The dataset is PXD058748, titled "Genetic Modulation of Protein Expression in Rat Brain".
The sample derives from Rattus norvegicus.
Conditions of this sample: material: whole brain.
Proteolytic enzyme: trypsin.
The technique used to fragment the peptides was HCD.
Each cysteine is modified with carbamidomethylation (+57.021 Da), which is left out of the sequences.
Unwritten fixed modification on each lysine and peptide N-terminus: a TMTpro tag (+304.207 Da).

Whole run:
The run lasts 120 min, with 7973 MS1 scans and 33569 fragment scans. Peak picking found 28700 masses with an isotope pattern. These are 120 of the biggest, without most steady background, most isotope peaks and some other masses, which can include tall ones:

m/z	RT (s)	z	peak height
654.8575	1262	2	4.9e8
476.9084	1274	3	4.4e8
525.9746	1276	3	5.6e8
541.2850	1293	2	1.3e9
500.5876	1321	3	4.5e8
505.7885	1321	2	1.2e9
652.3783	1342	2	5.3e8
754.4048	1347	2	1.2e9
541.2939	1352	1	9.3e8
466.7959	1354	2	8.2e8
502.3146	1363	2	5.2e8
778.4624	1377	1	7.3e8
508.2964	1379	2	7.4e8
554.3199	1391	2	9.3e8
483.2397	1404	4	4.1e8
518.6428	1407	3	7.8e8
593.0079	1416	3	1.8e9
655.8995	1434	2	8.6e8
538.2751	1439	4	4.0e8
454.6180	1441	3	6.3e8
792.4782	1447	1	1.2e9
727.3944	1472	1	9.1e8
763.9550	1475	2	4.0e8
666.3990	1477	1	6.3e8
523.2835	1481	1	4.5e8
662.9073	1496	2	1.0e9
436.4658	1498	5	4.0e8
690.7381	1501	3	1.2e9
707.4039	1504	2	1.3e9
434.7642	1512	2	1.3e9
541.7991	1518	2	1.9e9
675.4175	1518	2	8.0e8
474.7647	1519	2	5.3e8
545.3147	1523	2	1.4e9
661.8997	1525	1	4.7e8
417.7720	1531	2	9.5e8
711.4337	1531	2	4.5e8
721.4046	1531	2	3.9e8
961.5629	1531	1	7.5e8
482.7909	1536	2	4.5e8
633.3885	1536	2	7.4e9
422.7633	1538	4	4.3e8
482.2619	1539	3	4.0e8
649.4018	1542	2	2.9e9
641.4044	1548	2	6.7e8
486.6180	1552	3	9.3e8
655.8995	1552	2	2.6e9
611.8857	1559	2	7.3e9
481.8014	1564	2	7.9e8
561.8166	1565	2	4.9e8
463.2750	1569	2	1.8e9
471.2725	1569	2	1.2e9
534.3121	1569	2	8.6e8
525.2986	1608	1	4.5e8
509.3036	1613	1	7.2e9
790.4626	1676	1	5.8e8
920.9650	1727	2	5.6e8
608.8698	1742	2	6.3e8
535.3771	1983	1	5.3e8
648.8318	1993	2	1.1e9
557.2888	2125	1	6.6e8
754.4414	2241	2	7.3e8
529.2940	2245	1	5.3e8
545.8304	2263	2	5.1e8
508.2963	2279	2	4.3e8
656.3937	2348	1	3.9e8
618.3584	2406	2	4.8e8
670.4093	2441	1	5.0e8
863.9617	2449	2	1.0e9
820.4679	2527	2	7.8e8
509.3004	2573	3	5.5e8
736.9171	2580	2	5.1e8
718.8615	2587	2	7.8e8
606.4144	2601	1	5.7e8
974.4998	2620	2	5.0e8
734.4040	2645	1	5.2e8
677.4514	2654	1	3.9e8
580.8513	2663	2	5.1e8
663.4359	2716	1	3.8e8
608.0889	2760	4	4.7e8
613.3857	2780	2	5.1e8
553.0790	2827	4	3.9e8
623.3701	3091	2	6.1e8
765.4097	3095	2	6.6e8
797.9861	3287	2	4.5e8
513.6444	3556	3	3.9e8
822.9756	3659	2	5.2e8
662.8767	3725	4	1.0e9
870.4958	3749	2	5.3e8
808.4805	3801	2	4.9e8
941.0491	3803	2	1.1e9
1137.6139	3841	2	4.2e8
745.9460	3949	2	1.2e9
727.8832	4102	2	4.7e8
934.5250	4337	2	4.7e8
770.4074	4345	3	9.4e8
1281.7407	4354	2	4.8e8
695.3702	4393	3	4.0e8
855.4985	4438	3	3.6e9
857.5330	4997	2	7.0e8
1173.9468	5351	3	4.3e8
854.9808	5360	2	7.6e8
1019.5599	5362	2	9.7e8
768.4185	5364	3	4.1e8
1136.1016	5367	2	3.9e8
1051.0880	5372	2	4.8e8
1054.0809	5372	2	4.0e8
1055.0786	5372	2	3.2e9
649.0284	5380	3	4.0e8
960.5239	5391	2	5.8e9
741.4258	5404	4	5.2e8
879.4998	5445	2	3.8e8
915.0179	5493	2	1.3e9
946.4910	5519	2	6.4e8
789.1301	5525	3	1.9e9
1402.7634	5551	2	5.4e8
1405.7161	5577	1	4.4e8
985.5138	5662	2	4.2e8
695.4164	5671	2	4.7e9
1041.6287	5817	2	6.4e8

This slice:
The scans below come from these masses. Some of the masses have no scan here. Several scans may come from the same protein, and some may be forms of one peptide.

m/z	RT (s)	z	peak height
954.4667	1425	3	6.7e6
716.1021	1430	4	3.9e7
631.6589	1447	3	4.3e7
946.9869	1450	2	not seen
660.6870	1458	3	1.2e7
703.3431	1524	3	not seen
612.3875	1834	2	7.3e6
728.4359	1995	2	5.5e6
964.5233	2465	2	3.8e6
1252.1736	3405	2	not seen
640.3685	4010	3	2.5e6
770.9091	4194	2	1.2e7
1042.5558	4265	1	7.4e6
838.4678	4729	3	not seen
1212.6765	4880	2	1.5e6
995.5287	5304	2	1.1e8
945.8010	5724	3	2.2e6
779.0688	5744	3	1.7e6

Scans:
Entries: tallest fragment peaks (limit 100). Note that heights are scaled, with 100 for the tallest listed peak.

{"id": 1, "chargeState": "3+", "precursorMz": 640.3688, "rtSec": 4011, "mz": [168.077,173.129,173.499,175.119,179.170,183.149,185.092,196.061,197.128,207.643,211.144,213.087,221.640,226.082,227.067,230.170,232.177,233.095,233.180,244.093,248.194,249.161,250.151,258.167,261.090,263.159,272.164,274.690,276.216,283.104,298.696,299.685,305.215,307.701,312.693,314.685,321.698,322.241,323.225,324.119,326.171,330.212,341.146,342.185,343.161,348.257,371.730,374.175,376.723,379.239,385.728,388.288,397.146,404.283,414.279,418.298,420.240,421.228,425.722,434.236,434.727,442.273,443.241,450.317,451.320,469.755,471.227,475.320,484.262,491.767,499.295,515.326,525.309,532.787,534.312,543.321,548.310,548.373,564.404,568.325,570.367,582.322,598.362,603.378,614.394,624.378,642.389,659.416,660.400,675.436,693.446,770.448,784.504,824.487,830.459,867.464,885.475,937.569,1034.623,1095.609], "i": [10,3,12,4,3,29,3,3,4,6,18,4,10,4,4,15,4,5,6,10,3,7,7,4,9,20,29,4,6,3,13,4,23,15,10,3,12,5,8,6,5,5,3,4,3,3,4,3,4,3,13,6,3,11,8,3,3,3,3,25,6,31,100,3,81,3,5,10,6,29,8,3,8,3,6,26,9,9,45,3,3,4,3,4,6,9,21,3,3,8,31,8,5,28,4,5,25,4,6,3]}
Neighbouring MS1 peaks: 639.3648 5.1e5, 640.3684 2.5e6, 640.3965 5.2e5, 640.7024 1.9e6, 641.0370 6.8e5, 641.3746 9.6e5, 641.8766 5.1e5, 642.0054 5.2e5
Ion assignments: PL-CO internal (183.15) | DP-CO internal (185.09) | PL internal (211.14) | DP internal (213.09) | b1++ (221.64) | ME-CO internal (233.10) | QD internal (244.09) | ME internal (261.09) | b2-H2O++ (263.16) | b2++ (272.16) | whole tag (305.22) | b3-H2O++ (312.69) | b3++ (321.70) | DPL internal (326.17) | QDP internal (341.15) | PLM internal (342.19) | VQD internal (343.16) | LME internal (374.18) | b4-H2O++ (376.72) | b4++ (385.73) | a1 (414.28) | b5-H2O++ (434.24) | b5-NH3++ (434.73) | b1 (442.27) | b5++ (443.24) | y1 (451.32) | PLME internal (471.23) | b6++ (491.77) | a2 (515.33) | b2-H2O (525.31) | b2 (543.32) | b7++ (548.31) | y2 (564.40) | a3 (614.39) | b3-H2O (624.38) | b3 (642.39) | y3-H2O (675.44) | y3 (693.45) | b4 (770.45) | y4 (824.49) | b5-H2O (867.46) | b5 (885.48) | y5 (937.57) | y6 (1034.62) | b7 (1095.61)
Candidates, best first: {"HTVQDPLMELK": 0.99}

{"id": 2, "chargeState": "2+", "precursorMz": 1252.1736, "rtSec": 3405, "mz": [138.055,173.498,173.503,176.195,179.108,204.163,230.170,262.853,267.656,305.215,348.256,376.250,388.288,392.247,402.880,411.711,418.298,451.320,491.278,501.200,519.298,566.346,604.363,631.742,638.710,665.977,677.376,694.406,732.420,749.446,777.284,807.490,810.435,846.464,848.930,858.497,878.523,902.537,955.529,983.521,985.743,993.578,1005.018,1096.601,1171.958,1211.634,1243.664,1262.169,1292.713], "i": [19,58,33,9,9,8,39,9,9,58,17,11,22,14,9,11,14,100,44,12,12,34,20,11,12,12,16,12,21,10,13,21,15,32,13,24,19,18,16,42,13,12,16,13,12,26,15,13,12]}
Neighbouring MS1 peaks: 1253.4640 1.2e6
Ion assignments: whole tag (305.22) | a1 (348.26) | b1 (376.25) | y1 (451.32) | b2 (491.28) | y2 (566.35) | b3 (604.36) | y3-NH3 (677.38) | y3 (694.41) | b4 (732.42) | y4 (807.49) | b5 (846.46) | b13++ (848.93) | y5 (878.52) | a6 (955.53) | b6 (983.52) | b7 (1096.60) | b8 (1211.63) | p-NH3++ (1243.66) | y9 (1292.71)
Candidates, best first: {"ADLQNHLDTAQNALQDK": 0.99}

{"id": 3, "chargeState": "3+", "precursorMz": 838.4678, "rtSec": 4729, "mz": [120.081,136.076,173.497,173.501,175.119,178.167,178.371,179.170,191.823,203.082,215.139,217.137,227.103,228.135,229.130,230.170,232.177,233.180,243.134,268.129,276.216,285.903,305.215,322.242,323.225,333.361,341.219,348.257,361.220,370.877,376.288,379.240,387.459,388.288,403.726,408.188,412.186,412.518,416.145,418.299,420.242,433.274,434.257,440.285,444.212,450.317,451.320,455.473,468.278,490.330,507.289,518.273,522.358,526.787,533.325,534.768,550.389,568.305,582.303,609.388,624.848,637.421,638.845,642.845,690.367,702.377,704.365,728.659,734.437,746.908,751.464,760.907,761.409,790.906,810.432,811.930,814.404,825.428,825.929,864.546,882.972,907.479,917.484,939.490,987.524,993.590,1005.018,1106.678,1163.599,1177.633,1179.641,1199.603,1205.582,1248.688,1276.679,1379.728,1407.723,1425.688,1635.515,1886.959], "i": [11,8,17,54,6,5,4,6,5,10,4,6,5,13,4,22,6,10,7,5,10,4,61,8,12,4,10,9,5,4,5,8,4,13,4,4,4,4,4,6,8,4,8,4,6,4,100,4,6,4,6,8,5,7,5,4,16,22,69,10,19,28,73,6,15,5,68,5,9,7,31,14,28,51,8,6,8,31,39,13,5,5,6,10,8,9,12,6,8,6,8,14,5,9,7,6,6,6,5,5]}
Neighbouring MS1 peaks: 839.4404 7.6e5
Ion assignments: whole tag (305.22) | b1 (434.26) | ELNS internal (444.21) | y1 (451.32) | b6++ (518.27) | y2 (550.39) | b7++ (582.30) | y3 (637.42) | b8++ (638.85) | b3-NH3 (702.38) | b9++ (704.37) | y4-NH3 (734.44) | y4 (751.46) | b10++ (760.91) | b11++ (825.43) | b11++ 13C (825.93) | y5 (864.55) | b5 (907.48) | y6 (993.59) | y7 (1106.68) | b7 (1163.60) | a8 (1248.69) | b8 (1276.68) | a9 (1379.73) | b9 (1407.72)
Candidates, best first: {"ERETSQQLMIELNSVK": 0.99}

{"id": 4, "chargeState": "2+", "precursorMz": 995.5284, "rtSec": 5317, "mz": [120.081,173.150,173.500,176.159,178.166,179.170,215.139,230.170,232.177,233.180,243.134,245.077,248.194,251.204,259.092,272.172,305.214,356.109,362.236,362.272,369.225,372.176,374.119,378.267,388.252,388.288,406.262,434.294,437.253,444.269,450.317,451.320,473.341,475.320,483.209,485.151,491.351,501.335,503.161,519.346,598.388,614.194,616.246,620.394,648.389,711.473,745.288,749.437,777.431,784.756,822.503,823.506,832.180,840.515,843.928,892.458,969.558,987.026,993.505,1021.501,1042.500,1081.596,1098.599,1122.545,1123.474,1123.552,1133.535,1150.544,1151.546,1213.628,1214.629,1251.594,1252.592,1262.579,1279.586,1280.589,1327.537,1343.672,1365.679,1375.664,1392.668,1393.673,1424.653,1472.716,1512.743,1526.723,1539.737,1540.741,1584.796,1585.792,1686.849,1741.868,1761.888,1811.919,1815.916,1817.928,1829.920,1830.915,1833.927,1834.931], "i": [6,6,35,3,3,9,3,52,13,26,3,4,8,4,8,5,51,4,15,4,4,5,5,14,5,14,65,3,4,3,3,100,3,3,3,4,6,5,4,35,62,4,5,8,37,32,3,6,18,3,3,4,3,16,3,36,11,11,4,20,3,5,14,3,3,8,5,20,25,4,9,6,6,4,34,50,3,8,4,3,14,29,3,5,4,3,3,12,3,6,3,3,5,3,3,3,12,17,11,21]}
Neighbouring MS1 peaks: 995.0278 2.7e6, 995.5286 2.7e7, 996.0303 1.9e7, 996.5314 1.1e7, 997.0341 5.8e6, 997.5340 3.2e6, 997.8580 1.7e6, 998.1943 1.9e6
Ion assignments: Imm-F (120.08) | LE-CO internal (215.14) | LE internal (243.13) | ED internal (245.08) | EE internal (259.09) | whole tag (305.21) | EED-H2O internal (356.11) | LEE internal (372.18) | EED internal (374.12) | a1 (378.27) | b1 (406.26) | y1-NH3 (434.29) | y1 (451.32) | a2 (491.35) | b2-H2O (501.34) | EEDE internal (503.16) | b2 (519.35) | y2 (598.39) | a3 (620.39) | b3 (648.39) | y3 (711.47) | a4 (749.44) | b4 (777.43) | y4-H2O (822.50) | y4 (840.52) | b5 (892.46) | y5 (969.56) | a6 (993.51) | b6 (1021.50) | y6 (1098.60) | a7 (1122.55) | b7 (1150.54) | b7 13C (1151.55) | y7 (1213.63) | a8 (1251.59) | a8 13C (1252.59) | b8 (1279.59) | b8 13C (1280.59) | b9 (1392.67) | b10 (1539.74) | y10 (1584.80)
Candidates, best first: {"TLEEDEEELFK": 0.99}

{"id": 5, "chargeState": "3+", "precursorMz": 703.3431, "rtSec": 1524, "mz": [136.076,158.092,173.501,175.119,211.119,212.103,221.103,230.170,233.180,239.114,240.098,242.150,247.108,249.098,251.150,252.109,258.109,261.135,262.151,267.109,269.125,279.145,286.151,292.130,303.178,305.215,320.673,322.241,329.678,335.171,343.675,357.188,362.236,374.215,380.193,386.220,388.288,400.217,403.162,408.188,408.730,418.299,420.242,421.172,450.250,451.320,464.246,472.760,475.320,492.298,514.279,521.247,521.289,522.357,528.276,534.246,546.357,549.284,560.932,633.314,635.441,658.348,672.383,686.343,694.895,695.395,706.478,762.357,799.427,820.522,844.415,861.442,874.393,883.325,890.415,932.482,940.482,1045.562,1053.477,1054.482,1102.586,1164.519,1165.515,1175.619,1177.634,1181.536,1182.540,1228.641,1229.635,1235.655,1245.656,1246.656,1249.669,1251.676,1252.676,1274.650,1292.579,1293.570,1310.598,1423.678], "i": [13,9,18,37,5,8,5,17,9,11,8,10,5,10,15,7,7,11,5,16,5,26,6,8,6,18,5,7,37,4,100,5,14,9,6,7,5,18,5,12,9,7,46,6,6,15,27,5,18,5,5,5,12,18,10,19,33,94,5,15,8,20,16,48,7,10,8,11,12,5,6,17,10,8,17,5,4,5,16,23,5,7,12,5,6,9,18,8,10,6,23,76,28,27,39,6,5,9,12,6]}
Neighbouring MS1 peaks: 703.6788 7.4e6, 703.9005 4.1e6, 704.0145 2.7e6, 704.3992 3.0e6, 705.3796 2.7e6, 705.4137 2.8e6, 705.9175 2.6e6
Ion assignments: Imm-Y (136.08) | y1-NH3 (158.09) | y1 (175.12) | y2-NH3 (286.15) | y2 (303.18) | whole tag (305.22) | b3++ (343.68) | y3-NH3 (357.19) | y3 (374.22) | EHL internal (380.19) | b4++ (400.22) | YQE-H2O internal (403.16) | b1 (420.24) | YQE internal (421.17) | b5++ (464.25) | a2 (521.29) | b6++ (528.28) | y4 (534.25) | b2 (549.28) | y5 (633.31) | a3 (658.35) | b3 (686.34) | y6 (762.36) | b4 (799.43) | y7 (890.42) | y8 (1053.48) | y9-NH3 (1164.52) | y9 (1181.54) | y10-NH3 (1292.58)
Candidates, best first: {"DEHLQQYQEVCAQR": 0.99}

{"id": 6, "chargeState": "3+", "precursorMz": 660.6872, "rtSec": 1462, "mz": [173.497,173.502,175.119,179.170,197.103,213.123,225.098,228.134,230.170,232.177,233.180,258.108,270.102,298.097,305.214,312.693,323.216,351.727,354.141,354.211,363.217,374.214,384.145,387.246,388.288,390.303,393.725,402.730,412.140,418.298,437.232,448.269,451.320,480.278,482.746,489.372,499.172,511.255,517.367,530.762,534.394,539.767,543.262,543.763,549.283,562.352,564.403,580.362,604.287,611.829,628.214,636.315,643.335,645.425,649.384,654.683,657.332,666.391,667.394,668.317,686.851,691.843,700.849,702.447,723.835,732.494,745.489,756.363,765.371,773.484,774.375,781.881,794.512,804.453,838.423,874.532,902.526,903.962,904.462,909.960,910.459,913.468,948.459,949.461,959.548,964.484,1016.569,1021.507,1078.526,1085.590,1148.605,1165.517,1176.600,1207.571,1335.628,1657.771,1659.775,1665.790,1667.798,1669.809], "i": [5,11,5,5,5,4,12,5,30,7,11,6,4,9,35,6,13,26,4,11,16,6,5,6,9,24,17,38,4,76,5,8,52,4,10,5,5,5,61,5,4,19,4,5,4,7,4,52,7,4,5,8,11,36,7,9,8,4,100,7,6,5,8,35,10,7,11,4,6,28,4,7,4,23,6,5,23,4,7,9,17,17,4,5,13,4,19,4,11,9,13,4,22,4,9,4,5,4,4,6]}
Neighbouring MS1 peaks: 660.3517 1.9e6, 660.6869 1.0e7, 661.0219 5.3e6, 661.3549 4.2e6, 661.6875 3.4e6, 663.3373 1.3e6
Ion assignments: HS-CO internal (197.10) | HS internal (225.10) | VQ internal (228.13) | GAE internal (258.11) | CH-CO internal (270.10) | CH internal (298.10) | whole tag (305.21) | HSE internal (354.14) | a1 (390.30) | y4-H2O++ (393.73) | y4++ (402.73) | GGCH internal (412.14) | b1 (418.30) | y1 (451.32) | y5++ (482.75) | a2 (489.37) | y6++ (511.26) | b2 (517.37) | y7-H2O++ (530.76) | y7++ (539.77) | y2-H2O (562.35) | y2 (580.36) | y8++ (604.29) | b3 (645.43) | y3-H2O (649.38) | p-H2O+++ (654.68) | b10++ (657.33) | y3 (667.39) | y10++ (668.32) | b11-H2O++ (691.84) | b11++ (700.85) | b4 (702.45) | y11-NH3++ (723.84) | a5 (745.49) | b12-H2O++ (756.36) | b12++ (765.37) | b5 (773.48) | y12++ (781.88) | y4 (804.45) | a6 (874.53) | b6 (902.53) | b7 (959.55) | y5 (964.48) | b8 (1016.57) | y6 (1021.51) | y7 (1078.53) | a9 (1148.61) | b9 (1176.60) | y8 (1207.57) | y10 (1335.63)
Candidates, best first: {"LVQGAEGGCHSEK": 0.99}

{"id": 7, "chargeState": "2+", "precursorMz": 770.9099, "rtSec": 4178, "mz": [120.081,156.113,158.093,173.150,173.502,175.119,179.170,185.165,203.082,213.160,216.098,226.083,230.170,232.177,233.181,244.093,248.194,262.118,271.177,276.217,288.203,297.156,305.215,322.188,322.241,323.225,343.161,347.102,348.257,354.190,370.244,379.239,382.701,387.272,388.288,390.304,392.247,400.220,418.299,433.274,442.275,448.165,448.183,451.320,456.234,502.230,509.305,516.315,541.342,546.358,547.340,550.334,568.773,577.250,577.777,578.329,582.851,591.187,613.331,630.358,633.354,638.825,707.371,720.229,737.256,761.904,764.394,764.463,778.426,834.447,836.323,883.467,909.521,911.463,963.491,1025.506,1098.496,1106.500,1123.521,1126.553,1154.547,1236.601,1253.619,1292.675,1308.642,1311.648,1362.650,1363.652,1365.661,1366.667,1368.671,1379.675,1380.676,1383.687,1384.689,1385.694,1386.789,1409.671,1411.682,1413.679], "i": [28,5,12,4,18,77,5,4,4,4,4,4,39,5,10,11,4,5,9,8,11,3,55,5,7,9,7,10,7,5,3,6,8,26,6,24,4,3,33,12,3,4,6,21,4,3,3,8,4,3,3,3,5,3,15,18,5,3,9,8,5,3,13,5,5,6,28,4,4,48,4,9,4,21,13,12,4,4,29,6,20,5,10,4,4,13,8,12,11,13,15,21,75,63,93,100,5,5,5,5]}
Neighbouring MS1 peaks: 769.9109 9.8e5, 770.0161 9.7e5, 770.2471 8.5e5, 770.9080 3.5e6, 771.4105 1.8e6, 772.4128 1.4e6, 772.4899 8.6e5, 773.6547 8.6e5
Ion assignments: Imm-F (120.08) | y1-NH3 (158.09) | y1 (175.12) | y2-NH3 (271.18) | y2 (288.20) | whole tag (305.22) | NEV internal (343.16) | CEG internal (347.10) | y3-NH3 (370.24) | y3 (387.27) | a1 (390.30) | b1 (418.30) | EGFN internal (448.18) | y4 (516.32) | a2 (550.33) | b2 (578.33) | y5-NH3 (613.33) | y5 (630.36) | b3 (707.37) | p-H2O++ (761.90) | b4 (764.39) | y7 (834.45) | a5 (883.47) | b5 (911.46) | y8 (963.49) | b6 (1025.51) | y9-NH3 (1106.50) | y9 (1123.52) | a7 (1126.55) | b7 (1154.55) | b8-NH3 (1236.60) | b8 (1253.62)
Candidates, best first: {"LCEGFNEVLR": 0.99}

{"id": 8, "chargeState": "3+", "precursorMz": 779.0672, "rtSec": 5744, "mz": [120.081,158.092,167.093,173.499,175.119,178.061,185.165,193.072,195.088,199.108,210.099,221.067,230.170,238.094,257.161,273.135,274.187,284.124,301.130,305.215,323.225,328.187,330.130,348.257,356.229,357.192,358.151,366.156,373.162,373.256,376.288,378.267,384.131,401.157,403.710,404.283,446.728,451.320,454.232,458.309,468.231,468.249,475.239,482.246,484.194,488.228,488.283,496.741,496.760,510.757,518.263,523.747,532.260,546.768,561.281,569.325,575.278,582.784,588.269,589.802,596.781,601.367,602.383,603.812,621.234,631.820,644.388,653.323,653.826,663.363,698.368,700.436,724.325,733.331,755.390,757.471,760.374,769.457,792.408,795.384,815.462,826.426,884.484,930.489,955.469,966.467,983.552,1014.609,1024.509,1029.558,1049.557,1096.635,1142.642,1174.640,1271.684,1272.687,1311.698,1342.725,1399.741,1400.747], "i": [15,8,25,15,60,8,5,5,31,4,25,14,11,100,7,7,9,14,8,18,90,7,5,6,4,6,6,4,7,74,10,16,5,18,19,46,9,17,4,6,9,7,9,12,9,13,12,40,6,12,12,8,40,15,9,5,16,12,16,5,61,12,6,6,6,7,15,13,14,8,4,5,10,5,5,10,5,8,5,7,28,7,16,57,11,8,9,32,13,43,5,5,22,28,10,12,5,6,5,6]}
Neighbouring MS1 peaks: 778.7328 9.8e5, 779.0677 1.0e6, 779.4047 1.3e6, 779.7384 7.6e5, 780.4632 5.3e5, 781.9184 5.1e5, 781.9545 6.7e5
Ion assignments: Imm-F (120.08) | y1-NH3 (158.09) | y1 (175.12) | whole tag (305.22) | a1 (376.29) | b1 (404.28) | y4 (458.31) | b3 (602.38) | y5 (644.39) | b10-H2O++ (724.33) | b10++ (733.33) | y6 (757.47) | y16++ (966.47) | y9 (1014.61) | b6 (1024.51) | y10 (1174.64) | y11 (1311.70)
Candidates, best first: {"VPTFCDHCGSLLWGLLR": 0.90}

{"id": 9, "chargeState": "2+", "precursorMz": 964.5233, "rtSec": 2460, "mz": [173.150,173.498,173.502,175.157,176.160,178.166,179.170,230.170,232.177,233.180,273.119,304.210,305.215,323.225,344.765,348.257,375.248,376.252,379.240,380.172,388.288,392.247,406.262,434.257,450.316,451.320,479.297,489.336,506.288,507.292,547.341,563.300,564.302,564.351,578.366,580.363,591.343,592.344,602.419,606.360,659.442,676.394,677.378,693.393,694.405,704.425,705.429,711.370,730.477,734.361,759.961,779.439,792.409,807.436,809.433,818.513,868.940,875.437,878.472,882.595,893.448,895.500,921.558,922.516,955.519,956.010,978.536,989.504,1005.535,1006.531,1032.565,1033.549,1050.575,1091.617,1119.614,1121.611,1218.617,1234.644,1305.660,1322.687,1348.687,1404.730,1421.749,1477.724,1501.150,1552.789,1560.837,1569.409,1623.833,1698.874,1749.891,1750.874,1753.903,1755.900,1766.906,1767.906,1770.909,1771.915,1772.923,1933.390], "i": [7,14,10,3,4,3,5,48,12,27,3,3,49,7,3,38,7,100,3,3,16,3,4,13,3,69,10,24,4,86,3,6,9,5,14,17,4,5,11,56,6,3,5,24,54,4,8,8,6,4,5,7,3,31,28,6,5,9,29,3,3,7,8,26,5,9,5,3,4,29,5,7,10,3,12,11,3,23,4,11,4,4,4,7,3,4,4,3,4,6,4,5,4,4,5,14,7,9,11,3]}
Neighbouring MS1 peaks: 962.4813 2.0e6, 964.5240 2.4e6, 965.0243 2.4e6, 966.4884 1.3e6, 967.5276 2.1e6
Ion assignments: SNA internal (273.12) | whole tag (305.22) | a1 (348.26) | b1 (376.25) | y1 (451.32) | a2 (479.30) | b2 (507.29) | a3 (578.37) | y2 (580.36) | b3 (606.36) | y3-H2O (676.39) | y3-NH3 (677.38) | b4 (693.39) | y3 (694.41) | a5 (779.44) | y4-NH3 (792.41) | b5 (807.44) | y4 (809.43) | b6 (878.47) | y5 (922.52) | p-H2O++ (955.52) | p-NH3++ (956.01) | a7 (978.54) | b7-NH3 (989.50) | b7 (1006.53) | y6-H2O (1032.57) | y6-NH3 (1033.55) | y6 (1050.58) | a8 (1091.62) | b8 (1119.61) | y7 (1121.61) | y8-NH3 (1218.62) | b9 (1234.64) | y9-NH3 (1305.66) | y9 (1322.69) | b10 (1348.69) | y10-NH3 (1404.73) | y10 (1421.75) | b11 (1477.72) | y11 (1552.79)
Candidates, best first: {"AMVSNAQLDNEK": 0.99}

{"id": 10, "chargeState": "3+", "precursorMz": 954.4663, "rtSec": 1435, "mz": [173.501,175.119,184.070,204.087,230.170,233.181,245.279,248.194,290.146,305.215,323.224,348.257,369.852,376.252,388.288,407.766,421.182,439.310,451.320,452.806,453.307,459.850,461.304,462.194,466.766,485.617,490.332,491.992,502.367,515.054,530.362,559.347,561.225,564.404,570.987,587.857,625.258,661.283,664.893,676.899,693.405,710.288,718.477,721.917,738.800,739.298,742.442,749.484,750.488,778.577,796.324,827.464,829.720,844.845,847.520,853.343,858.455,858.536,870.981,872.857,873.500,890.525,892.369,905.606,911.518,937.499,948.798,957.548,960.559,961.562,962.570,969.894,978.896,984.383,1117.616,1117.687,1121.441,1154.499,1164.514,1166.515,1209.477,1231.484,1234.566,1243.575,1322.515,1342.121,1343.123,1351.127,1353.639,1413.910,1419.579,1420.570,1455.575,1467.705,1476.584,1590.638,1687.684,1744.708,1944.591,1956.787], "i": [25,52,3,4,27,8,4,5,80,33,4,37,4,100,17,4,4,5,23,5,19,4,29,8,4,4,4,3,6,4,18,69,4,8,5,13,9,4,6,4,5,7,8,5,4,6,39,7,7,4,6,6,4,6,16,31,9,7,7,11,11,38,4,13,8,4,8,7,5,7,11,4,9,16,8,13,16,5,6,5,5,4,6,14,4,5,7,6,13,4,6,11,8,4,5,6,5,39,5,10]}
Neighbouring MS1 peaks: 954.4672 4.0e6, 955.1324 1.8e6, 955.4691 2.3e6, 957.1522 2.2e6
Ion assignments: y1 (175.12) | y2 (290.15) | whole tag (305.22) | a1 (348.26) | b1 (376.25) | b3++ (453.31) | y4 (462.19) | PK-CO internal (502.37) | PK internal (530.36) | b5++ (559.35) | y10++ (561.23) | b6++ (587.86) | y5 (625.26) | b8++ (664.89) | b9++ (693.41) | y14++ (710.29) | b10++ (721.92) | y15++ (738.80) | y6 (739.30) | PKPD internal (742.44) | y7 (796.32) | b13++ (827.46) | y8 (853.34) | b14++ (870.98) | y19++ (872.86) | b3 (905.61) | p-NH3+++ (948.80) | y21-H2O++ (969.89) | y21++ (978.90) | y9 (984.38) | b5 (1117.69) | y10 (1121.44) | y23-H2O++ (1234.57) | y23++ (1243.58) | y13 (1322.52) | y14 (1419.58) | y15 (1476.58) | y17 (1590.64) | y18 (1687.68) | y19 (1744.71) | y21 (1956.79)
Candidates, best first: {"APKPDGPGGGPGGSHMGGNYGDDR": 0.99}

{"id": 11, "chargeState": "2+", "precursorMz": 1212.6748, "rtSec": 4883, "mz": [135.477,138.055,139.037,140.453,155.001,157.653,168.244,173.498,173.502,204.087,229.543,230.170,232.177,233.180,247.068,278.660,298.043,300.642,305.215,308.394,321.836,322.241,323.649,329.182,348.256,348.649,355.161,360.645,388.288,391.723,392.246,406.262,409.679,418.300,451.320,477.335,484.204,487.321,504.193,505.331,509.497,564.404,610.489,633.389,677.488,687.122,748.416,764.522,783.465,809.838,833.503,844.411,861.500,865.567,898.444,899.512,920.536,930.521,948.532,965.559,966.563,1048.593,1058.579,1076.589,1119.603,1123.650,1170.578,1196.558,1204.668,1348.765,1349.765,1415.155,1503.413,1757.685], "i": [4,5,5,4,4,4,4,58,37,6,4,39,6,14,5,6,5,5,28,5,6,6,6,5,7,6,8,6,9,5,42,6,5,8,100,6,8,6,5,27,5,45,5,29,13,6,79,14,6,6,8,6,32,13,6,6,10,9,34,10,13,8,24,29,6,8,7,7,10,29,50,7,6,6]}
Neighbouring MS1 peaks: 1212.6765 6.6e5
Ion assignments: whole tag (305.22) | LSQ internal (329.18) | PGAE internal (355.16) | b1 (392.25) | y1 (451.32) | a2 (477.34) | PGAEE internal (484.20) | b2-H2O (487.32) | b2 (505.33) | y2 (564.40) | b3 (633.39) | y3 (677.49) | b4 (748.42) | y4 (764.52) | a5 (833.50) | b5 (861.50) | y5 (865.57) | a6 (920.54) | b6-H2O (930.52) | b6 (948.53) | a7 (1048.59) | b7-H2O (1058.58) | b7 (1076.59) | y7 (1123.65) | y10 (1348.77)
Candidates, best first: {"SLQDLSQPGAEETSLLK": 0.99}

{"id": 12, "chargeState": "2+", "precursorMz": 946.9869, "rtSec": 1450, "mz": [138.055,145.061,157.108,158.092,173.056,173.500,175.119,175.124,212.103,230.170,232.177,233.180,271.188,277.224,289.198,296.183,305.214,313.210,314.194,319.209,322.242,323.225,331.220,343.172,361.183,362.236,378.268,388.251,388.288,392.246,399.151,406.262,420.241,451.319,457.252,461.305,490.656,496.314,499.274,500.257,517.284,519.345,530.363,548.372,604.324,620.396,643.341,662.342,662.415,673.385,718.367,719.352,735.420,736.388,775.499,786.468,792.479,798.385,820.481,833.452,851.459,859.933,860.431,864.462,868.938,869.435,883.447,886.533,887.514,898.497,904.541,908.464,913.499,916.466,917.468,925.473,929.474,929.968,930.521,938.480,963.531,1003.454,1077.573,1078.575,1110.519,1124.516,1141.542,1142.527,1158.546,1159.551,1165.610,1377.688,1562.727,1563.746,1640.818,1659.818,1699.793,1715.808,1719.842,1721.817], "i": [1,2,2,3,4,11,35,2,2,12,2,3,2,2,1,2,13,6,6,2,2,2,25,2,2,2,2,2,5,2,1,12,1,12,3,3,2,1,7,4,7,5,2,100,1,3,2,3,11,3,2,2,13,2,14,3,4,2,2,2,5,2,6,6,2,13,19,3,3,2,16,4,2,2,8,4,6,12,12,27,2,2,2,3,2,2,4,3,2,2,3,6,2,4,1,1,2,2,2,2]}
Ion assignments: y1-H2O (157.11) | y1-NH3 (158.09) | y1 (175.12) | whole tag (305.21) | y2-H2O (313.21) | y2-NH3 (314.19) | y2 (331.22) | ADR internal (343.17) | a1 (378.27) | PDAD internal (399.15) | b1 (406.26) | y4-H2O (499.27) | y4-NH3 (500.26) | y4 (517.28) | b2 (519.35) | b3 (620.40) | b4 (735.42) | y7-H2O (798.39) | b13++ (859.93) | b5 (864.46) | p-NH3++ (938.48) | b6 (963.53) | b7 (1077.57) | y10 (1158.55) | y10 13C (1159.55)
Candidates, best first: {"TLTDEVNSPDADRR": 0.99}

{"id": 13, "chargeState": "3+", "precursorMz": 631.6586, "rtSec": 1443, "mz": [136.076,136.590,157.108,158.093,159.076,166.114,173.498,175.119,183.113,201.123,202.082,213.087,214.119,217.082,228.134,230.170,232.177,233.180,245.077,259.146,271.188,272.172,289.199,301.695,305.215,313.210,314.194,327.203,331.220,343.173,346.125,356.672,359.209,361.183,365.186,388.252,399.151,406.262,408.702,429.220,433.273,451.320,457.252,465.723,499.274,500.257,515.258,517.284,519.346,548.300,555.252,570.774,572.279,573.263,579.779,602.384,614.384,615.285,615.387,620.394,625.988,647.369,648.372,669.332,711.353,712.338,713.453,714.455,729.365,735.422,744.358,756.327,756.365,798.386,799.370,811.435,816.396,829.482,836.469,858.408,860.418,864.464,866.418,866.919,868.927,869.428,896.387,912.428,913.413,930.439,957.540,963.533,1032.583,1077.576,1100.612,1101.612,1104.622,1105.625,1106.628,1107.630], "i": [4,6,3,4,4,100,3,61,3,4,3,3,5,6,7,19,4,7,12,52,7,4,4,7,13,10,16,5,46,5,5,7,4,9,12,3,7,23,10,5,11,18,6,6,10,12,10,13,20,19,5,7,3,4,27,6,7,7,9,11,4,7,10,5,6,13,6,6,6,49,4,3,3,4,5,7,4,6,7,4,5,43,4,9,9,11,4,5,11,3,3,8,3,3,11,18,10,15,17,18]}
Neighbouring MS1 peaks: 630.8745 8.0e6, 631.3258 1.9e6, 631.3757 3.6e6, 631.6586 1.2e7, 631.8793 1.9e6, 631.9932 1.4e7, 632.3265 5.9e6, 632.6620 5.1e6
The same neutral mass as scan 12, at another charge and at about the same time. The peaks in common include that scan's b3, b4, b5, b6, b7, y1, y2 and y4.
Ion assignments: y1-H2O (157.11) | y1-NH3 (158.09) | y2++ (166.11) | y1 (175.12) | NS internal (202.08) | PD internal (213.09) | VN internal (214.12) | TD internal (217.08) | DE internal (245.08) | y4++ (259.15) | whole tag (305.22) | y2-H2O (313.21) | y2-NH3 (314.19) | y2 (331.22) | ADR internal (343.17) | TDE internal (346.13) | y6-NH3++ (356.67) | y6++ (365.19) | PDAD internal (399.15) | b1 (406.26) | y7++ (408.70) | y3-NH3 (429.22) | y8++ (465.72) | y4-H2O (499.27) | y4-NH3 (500.26) | y9++ (515.26) | y4 (517.28) | b2 (519.35) | PDADR internal (555.25) | y10-H2O++ (570.77) | y10++ (579.78) | b3-H2O (602.38) | y5-NH3 (615.29) | b3 (620.39) | p-NH3+++ (625.99) | y6-H2O (711.35) | y6-NH3 (712.34) | y6 (729.37) | b4 (735.42) | y13++ (744.36) | y7-H2O (798.39) | y7-NH3 (799.37) | y7 (816.40) | a5 (836.47) | b5 (864.46) | y8-H2O (912.43) | y8-NH3 (913.41) | y8 (930.44) | b6 (963.53) | b7 (1077.58)
Candidates, best first: {"TLTDEVNSPDADRR": 0.99}

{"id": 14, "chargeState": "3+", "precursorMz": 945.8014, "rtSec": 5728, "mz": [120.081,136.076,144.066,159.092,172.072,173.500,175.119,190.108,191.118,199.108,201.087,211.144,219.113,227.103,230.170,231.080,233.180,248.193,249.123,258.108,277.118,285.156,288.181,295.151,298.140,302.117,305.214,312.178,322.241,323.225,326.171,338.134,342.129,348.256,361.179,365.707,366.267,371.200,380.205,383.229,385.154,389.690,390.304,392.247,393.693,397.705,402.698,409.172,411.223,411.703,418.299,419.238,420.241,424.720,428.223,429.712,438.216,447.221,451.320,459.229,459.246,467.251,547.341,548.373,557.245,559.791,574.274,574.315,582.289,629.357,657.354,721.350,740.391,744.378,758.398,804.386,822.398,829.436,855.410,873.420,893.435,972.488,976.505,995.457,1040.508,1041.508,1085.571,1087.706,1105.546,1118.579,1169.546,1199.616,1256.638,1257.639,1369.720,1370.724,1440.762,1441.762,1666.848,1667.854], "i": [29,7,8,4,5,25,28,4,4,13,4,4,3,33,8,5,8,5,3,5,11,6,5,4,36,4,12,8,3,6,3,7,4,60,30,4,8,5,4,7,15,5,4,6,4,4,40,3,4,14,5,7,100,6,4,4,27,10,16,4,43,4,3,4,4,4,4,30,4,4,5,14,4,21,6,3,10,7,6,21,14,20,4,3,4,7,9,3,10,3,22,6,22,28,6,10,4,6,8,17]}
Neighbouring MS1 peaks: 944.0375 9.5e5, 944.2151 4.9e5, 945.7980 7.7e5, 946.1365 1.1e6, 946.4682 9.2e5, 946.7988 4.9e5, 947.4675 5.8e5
Ion assignments: no ion series assigned
Candidates, best first: not identified

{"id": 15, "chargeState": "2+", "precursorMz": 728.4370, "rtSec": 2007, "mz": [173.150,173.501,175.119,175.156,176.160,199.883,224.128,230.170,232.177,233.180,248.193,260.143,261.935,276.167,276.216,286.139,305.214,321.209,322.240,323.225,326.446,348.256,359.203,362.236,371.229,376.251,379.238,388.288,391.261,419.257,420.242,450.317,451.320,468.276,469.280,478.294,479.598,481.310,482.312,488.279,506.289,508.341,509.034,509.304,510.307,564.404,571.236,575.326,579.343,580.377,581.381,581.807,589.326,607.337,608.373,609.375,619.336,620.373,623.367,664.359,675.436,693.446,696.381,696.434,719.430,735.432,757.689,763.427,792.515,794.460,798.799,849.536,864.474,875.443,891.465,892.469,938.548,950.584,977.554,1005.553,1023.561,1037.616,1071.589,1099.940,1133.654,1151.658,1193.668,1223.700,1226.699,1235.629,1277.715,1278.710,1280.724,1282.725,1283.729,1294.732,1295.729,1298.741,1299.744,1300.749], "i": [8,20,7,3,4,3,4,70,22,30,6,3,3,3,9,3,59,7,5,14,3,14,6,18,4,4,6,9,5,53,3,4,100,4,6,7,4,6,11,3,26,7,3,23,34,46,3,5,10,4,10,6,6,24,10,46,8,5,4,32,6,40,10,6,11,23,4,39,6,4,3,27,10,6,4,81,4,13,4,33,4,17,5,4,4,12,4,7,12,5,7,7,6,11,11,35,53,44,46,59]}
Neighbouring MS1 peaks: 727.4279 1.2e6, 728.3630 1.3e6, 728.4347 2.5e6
Ion assignments: GVE internal (286.14) | whole tag (305.21) | a1 (391.26) | b1 (419.26) | y1 (451.32) | a2 (478.29) | b2-H2O (488.28) | b2 (506.29) | y7-H2O++ (510.31) | y2 (564.40) | a3 (579.34) | b3-H2O (589.33) | b3 (607.34) | b4 (664.36) | y3-H2O (675.44) | y3 (693.45) | p-H2O++ (719.43) | a5 (735.43) | b5 (763.43) | y4 (792.52) | y5 (849.54) | a6 (864.47) | b6-NH3 (875.44) | b6 (892.47) | y6 (950.58) | a7 (977.55) | b7 (1005.55) | y7 (1037.62)
Candidates, best first: {"NSTGVEIK": 0.99}

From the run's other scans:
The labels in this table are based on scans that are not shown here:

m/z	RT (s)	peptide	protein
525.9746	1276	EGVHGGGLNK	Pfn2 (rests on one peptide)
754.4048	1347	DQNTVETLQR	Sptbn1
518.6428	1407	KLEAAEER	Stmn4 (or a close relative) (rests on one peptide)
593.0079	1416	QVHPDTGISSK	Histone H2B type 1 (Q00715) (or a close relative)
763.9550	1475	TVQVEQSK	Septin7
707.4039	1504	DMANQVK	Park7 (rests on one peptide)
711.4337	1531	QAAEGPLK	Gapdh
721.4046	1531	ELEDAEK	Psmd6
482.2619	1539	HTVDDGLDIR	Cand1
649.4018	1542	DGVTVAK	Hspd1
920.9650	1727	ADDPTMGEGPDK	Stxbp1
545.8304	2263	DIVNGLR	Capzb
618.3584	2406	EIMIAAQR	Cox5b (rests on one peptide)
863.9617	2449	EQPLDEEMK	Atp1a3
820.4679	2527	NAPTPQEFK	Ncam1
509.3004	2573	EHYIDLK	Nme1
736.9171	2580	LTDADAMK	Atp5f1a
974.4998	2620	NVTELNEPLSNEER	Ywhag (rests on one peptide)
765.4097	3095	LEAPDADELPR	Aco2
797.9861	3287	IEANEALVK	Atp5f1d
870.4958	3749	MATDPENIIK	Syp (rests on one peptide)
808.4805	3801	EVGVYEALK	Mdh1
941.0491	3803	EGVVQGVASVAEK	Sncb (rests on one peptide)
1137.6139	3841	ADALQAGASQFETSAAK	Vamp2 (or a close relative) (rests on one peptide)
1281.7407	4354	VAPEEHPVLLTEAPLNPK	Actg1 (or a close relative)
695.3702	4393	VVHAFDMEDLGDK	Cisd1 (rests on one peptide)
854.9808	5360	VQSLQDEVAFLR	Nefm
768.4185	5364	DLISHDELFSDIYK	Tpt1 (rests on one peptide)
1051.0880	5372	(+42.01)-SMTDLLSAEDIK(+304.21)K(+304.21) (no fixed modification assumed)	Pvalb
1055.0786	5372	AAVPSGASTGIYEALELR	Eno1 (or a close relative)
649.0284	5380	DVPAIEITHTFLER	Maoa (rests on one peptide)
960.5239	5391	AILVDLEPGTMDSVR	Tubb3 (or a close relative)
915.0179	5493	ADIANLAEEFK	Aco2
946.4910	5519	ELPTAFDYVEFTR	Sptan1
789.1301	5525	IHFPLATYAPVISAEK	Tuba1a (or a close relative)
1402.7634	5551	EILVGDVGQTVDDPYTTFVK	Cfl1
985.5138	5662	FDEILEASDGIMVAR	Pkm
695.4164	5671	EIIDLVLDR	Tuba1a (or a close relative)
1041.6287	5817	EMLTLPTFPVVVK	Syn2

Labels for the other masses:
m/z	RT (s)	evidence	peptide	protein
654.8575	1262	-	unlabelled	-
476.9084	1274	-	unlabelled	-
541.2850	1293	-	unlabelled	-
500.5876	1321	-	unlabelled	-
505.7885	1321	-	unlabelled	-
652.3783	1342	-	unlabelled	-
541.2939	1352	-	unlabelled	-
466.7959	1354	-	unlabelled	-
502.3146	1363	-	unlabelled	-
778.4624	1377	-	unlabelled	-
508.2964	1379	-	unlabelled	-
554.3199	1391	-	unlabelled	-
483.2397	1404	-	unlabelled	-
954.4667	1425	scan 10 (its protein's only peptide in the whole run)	APKPDGPGGGPGGSHMGGNYGDDR	Fus (rests on one peptide)
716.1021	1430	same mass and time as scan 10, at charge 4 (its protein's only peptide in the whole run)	APKPDGPGGGPGGSHMGGNYGDDR	Fus (rests on one peptide)
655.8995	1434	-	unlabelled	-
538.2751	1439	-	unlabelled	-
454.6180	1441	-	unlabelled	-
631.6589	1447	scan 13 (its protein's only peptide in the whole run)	TLTDEVNSPDADRR	Smarcc2 (rests on one peptide)
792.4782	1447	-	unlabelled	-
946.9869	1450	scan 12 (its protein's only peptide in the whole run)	TLTDEVNSPDADRR	Smarcc2 (rests on one peptide)
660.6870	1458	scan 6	LVQGAEGGCHSEK	Hid1
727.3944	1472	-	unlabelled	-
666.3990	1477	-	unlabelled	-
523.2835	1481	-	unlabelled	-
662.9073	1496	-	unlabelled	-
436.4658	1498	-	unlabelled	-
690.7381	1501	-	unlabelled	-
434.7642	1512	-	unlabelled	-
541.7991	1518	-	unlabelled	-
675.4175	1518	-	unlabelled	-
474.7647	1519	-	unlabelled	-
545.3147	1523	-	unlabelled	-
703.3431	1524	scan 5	DEHLQQYQEVCAQR	Fkbp15
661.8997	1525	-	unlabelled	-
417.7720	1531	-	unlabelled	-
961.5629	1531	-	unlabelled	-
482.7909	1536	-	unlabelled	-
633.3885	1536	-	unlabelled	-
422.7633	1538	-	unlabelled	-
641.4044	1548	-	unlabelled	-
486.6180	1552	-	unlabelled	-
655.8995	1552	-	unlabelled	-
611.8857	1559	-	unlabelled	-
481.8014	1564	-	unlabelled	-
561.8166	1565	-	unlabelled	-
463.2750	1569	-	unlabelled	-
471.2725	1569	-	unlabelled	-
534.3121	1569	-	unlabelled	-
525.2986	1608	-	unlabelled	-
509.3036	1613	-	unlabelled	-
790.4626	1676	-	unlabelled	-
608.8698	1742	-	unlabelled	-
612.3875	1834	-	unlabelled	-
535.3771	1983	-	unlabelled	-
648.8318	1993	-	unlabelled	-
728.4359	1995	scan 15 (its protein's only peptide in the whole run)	NSTGVEIK	Cnot11 (rests on one peptide)
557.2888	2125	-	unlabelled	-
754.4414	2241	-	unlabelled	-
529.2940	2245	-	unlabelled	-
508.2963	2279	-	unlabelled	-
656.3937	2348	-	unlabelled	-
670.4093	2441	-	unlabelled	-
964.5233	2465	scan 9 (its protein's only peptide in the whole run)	AMVSNAQLDNEK	Lrrfip2 (or a close relative) (rests on one peptide)
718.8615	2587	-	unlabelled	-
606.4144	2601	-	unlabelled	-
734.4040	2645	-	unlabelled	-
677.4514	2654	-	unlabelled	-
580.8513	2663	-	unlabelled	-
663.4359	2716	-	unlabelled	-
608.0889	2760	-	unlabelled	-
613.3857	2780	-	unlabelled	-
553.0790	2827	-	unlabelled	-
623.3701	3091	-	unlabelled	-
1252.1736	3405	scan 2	ADLQNHLDTAQNALQDK	Eea1
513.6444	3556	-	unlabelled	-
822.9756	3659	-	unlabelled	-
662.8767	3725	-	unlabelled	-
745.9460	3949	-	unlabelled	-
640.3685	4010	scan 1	HTVQDPLMELK	Dst
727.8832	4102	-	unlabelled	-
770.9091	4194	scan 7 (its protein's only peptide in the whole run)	LCEGFNEVLR	Zbed5 (rests on one peptide)
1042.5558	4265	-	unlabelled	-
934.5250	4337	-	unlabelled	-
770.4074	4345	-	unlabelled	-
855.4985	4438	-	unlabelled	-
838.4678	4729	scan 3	ERETSQQLMIELNSVK	Eea1
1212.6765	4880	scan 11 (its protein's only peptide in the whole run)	SLQDLSQPGAEETSLLK	Tecpr2 (rests on one peptide)
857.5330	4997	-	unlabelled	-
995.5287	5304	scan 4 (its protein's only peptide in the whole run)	TLEEDEEELFK	Ranbp1 (rests on one peptide)
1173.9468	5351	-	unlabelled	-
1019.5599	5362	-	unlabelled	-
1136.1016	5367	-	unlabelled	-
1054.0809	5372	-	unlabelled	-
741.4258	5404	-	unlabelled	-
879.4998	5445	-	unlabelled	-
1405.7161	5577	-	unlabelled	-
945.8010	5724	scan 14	unlabelled	-
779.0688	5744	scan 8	VPTFCDHCGSLLWGLLR	Prkce

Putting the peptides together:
- Scans 2 and 3: 2 peptides of Early endosome antigen 1 (Eea1, A0A8I6AIN6). These scans cover residues 810-826 and 1069-1084 of its 1558 residues.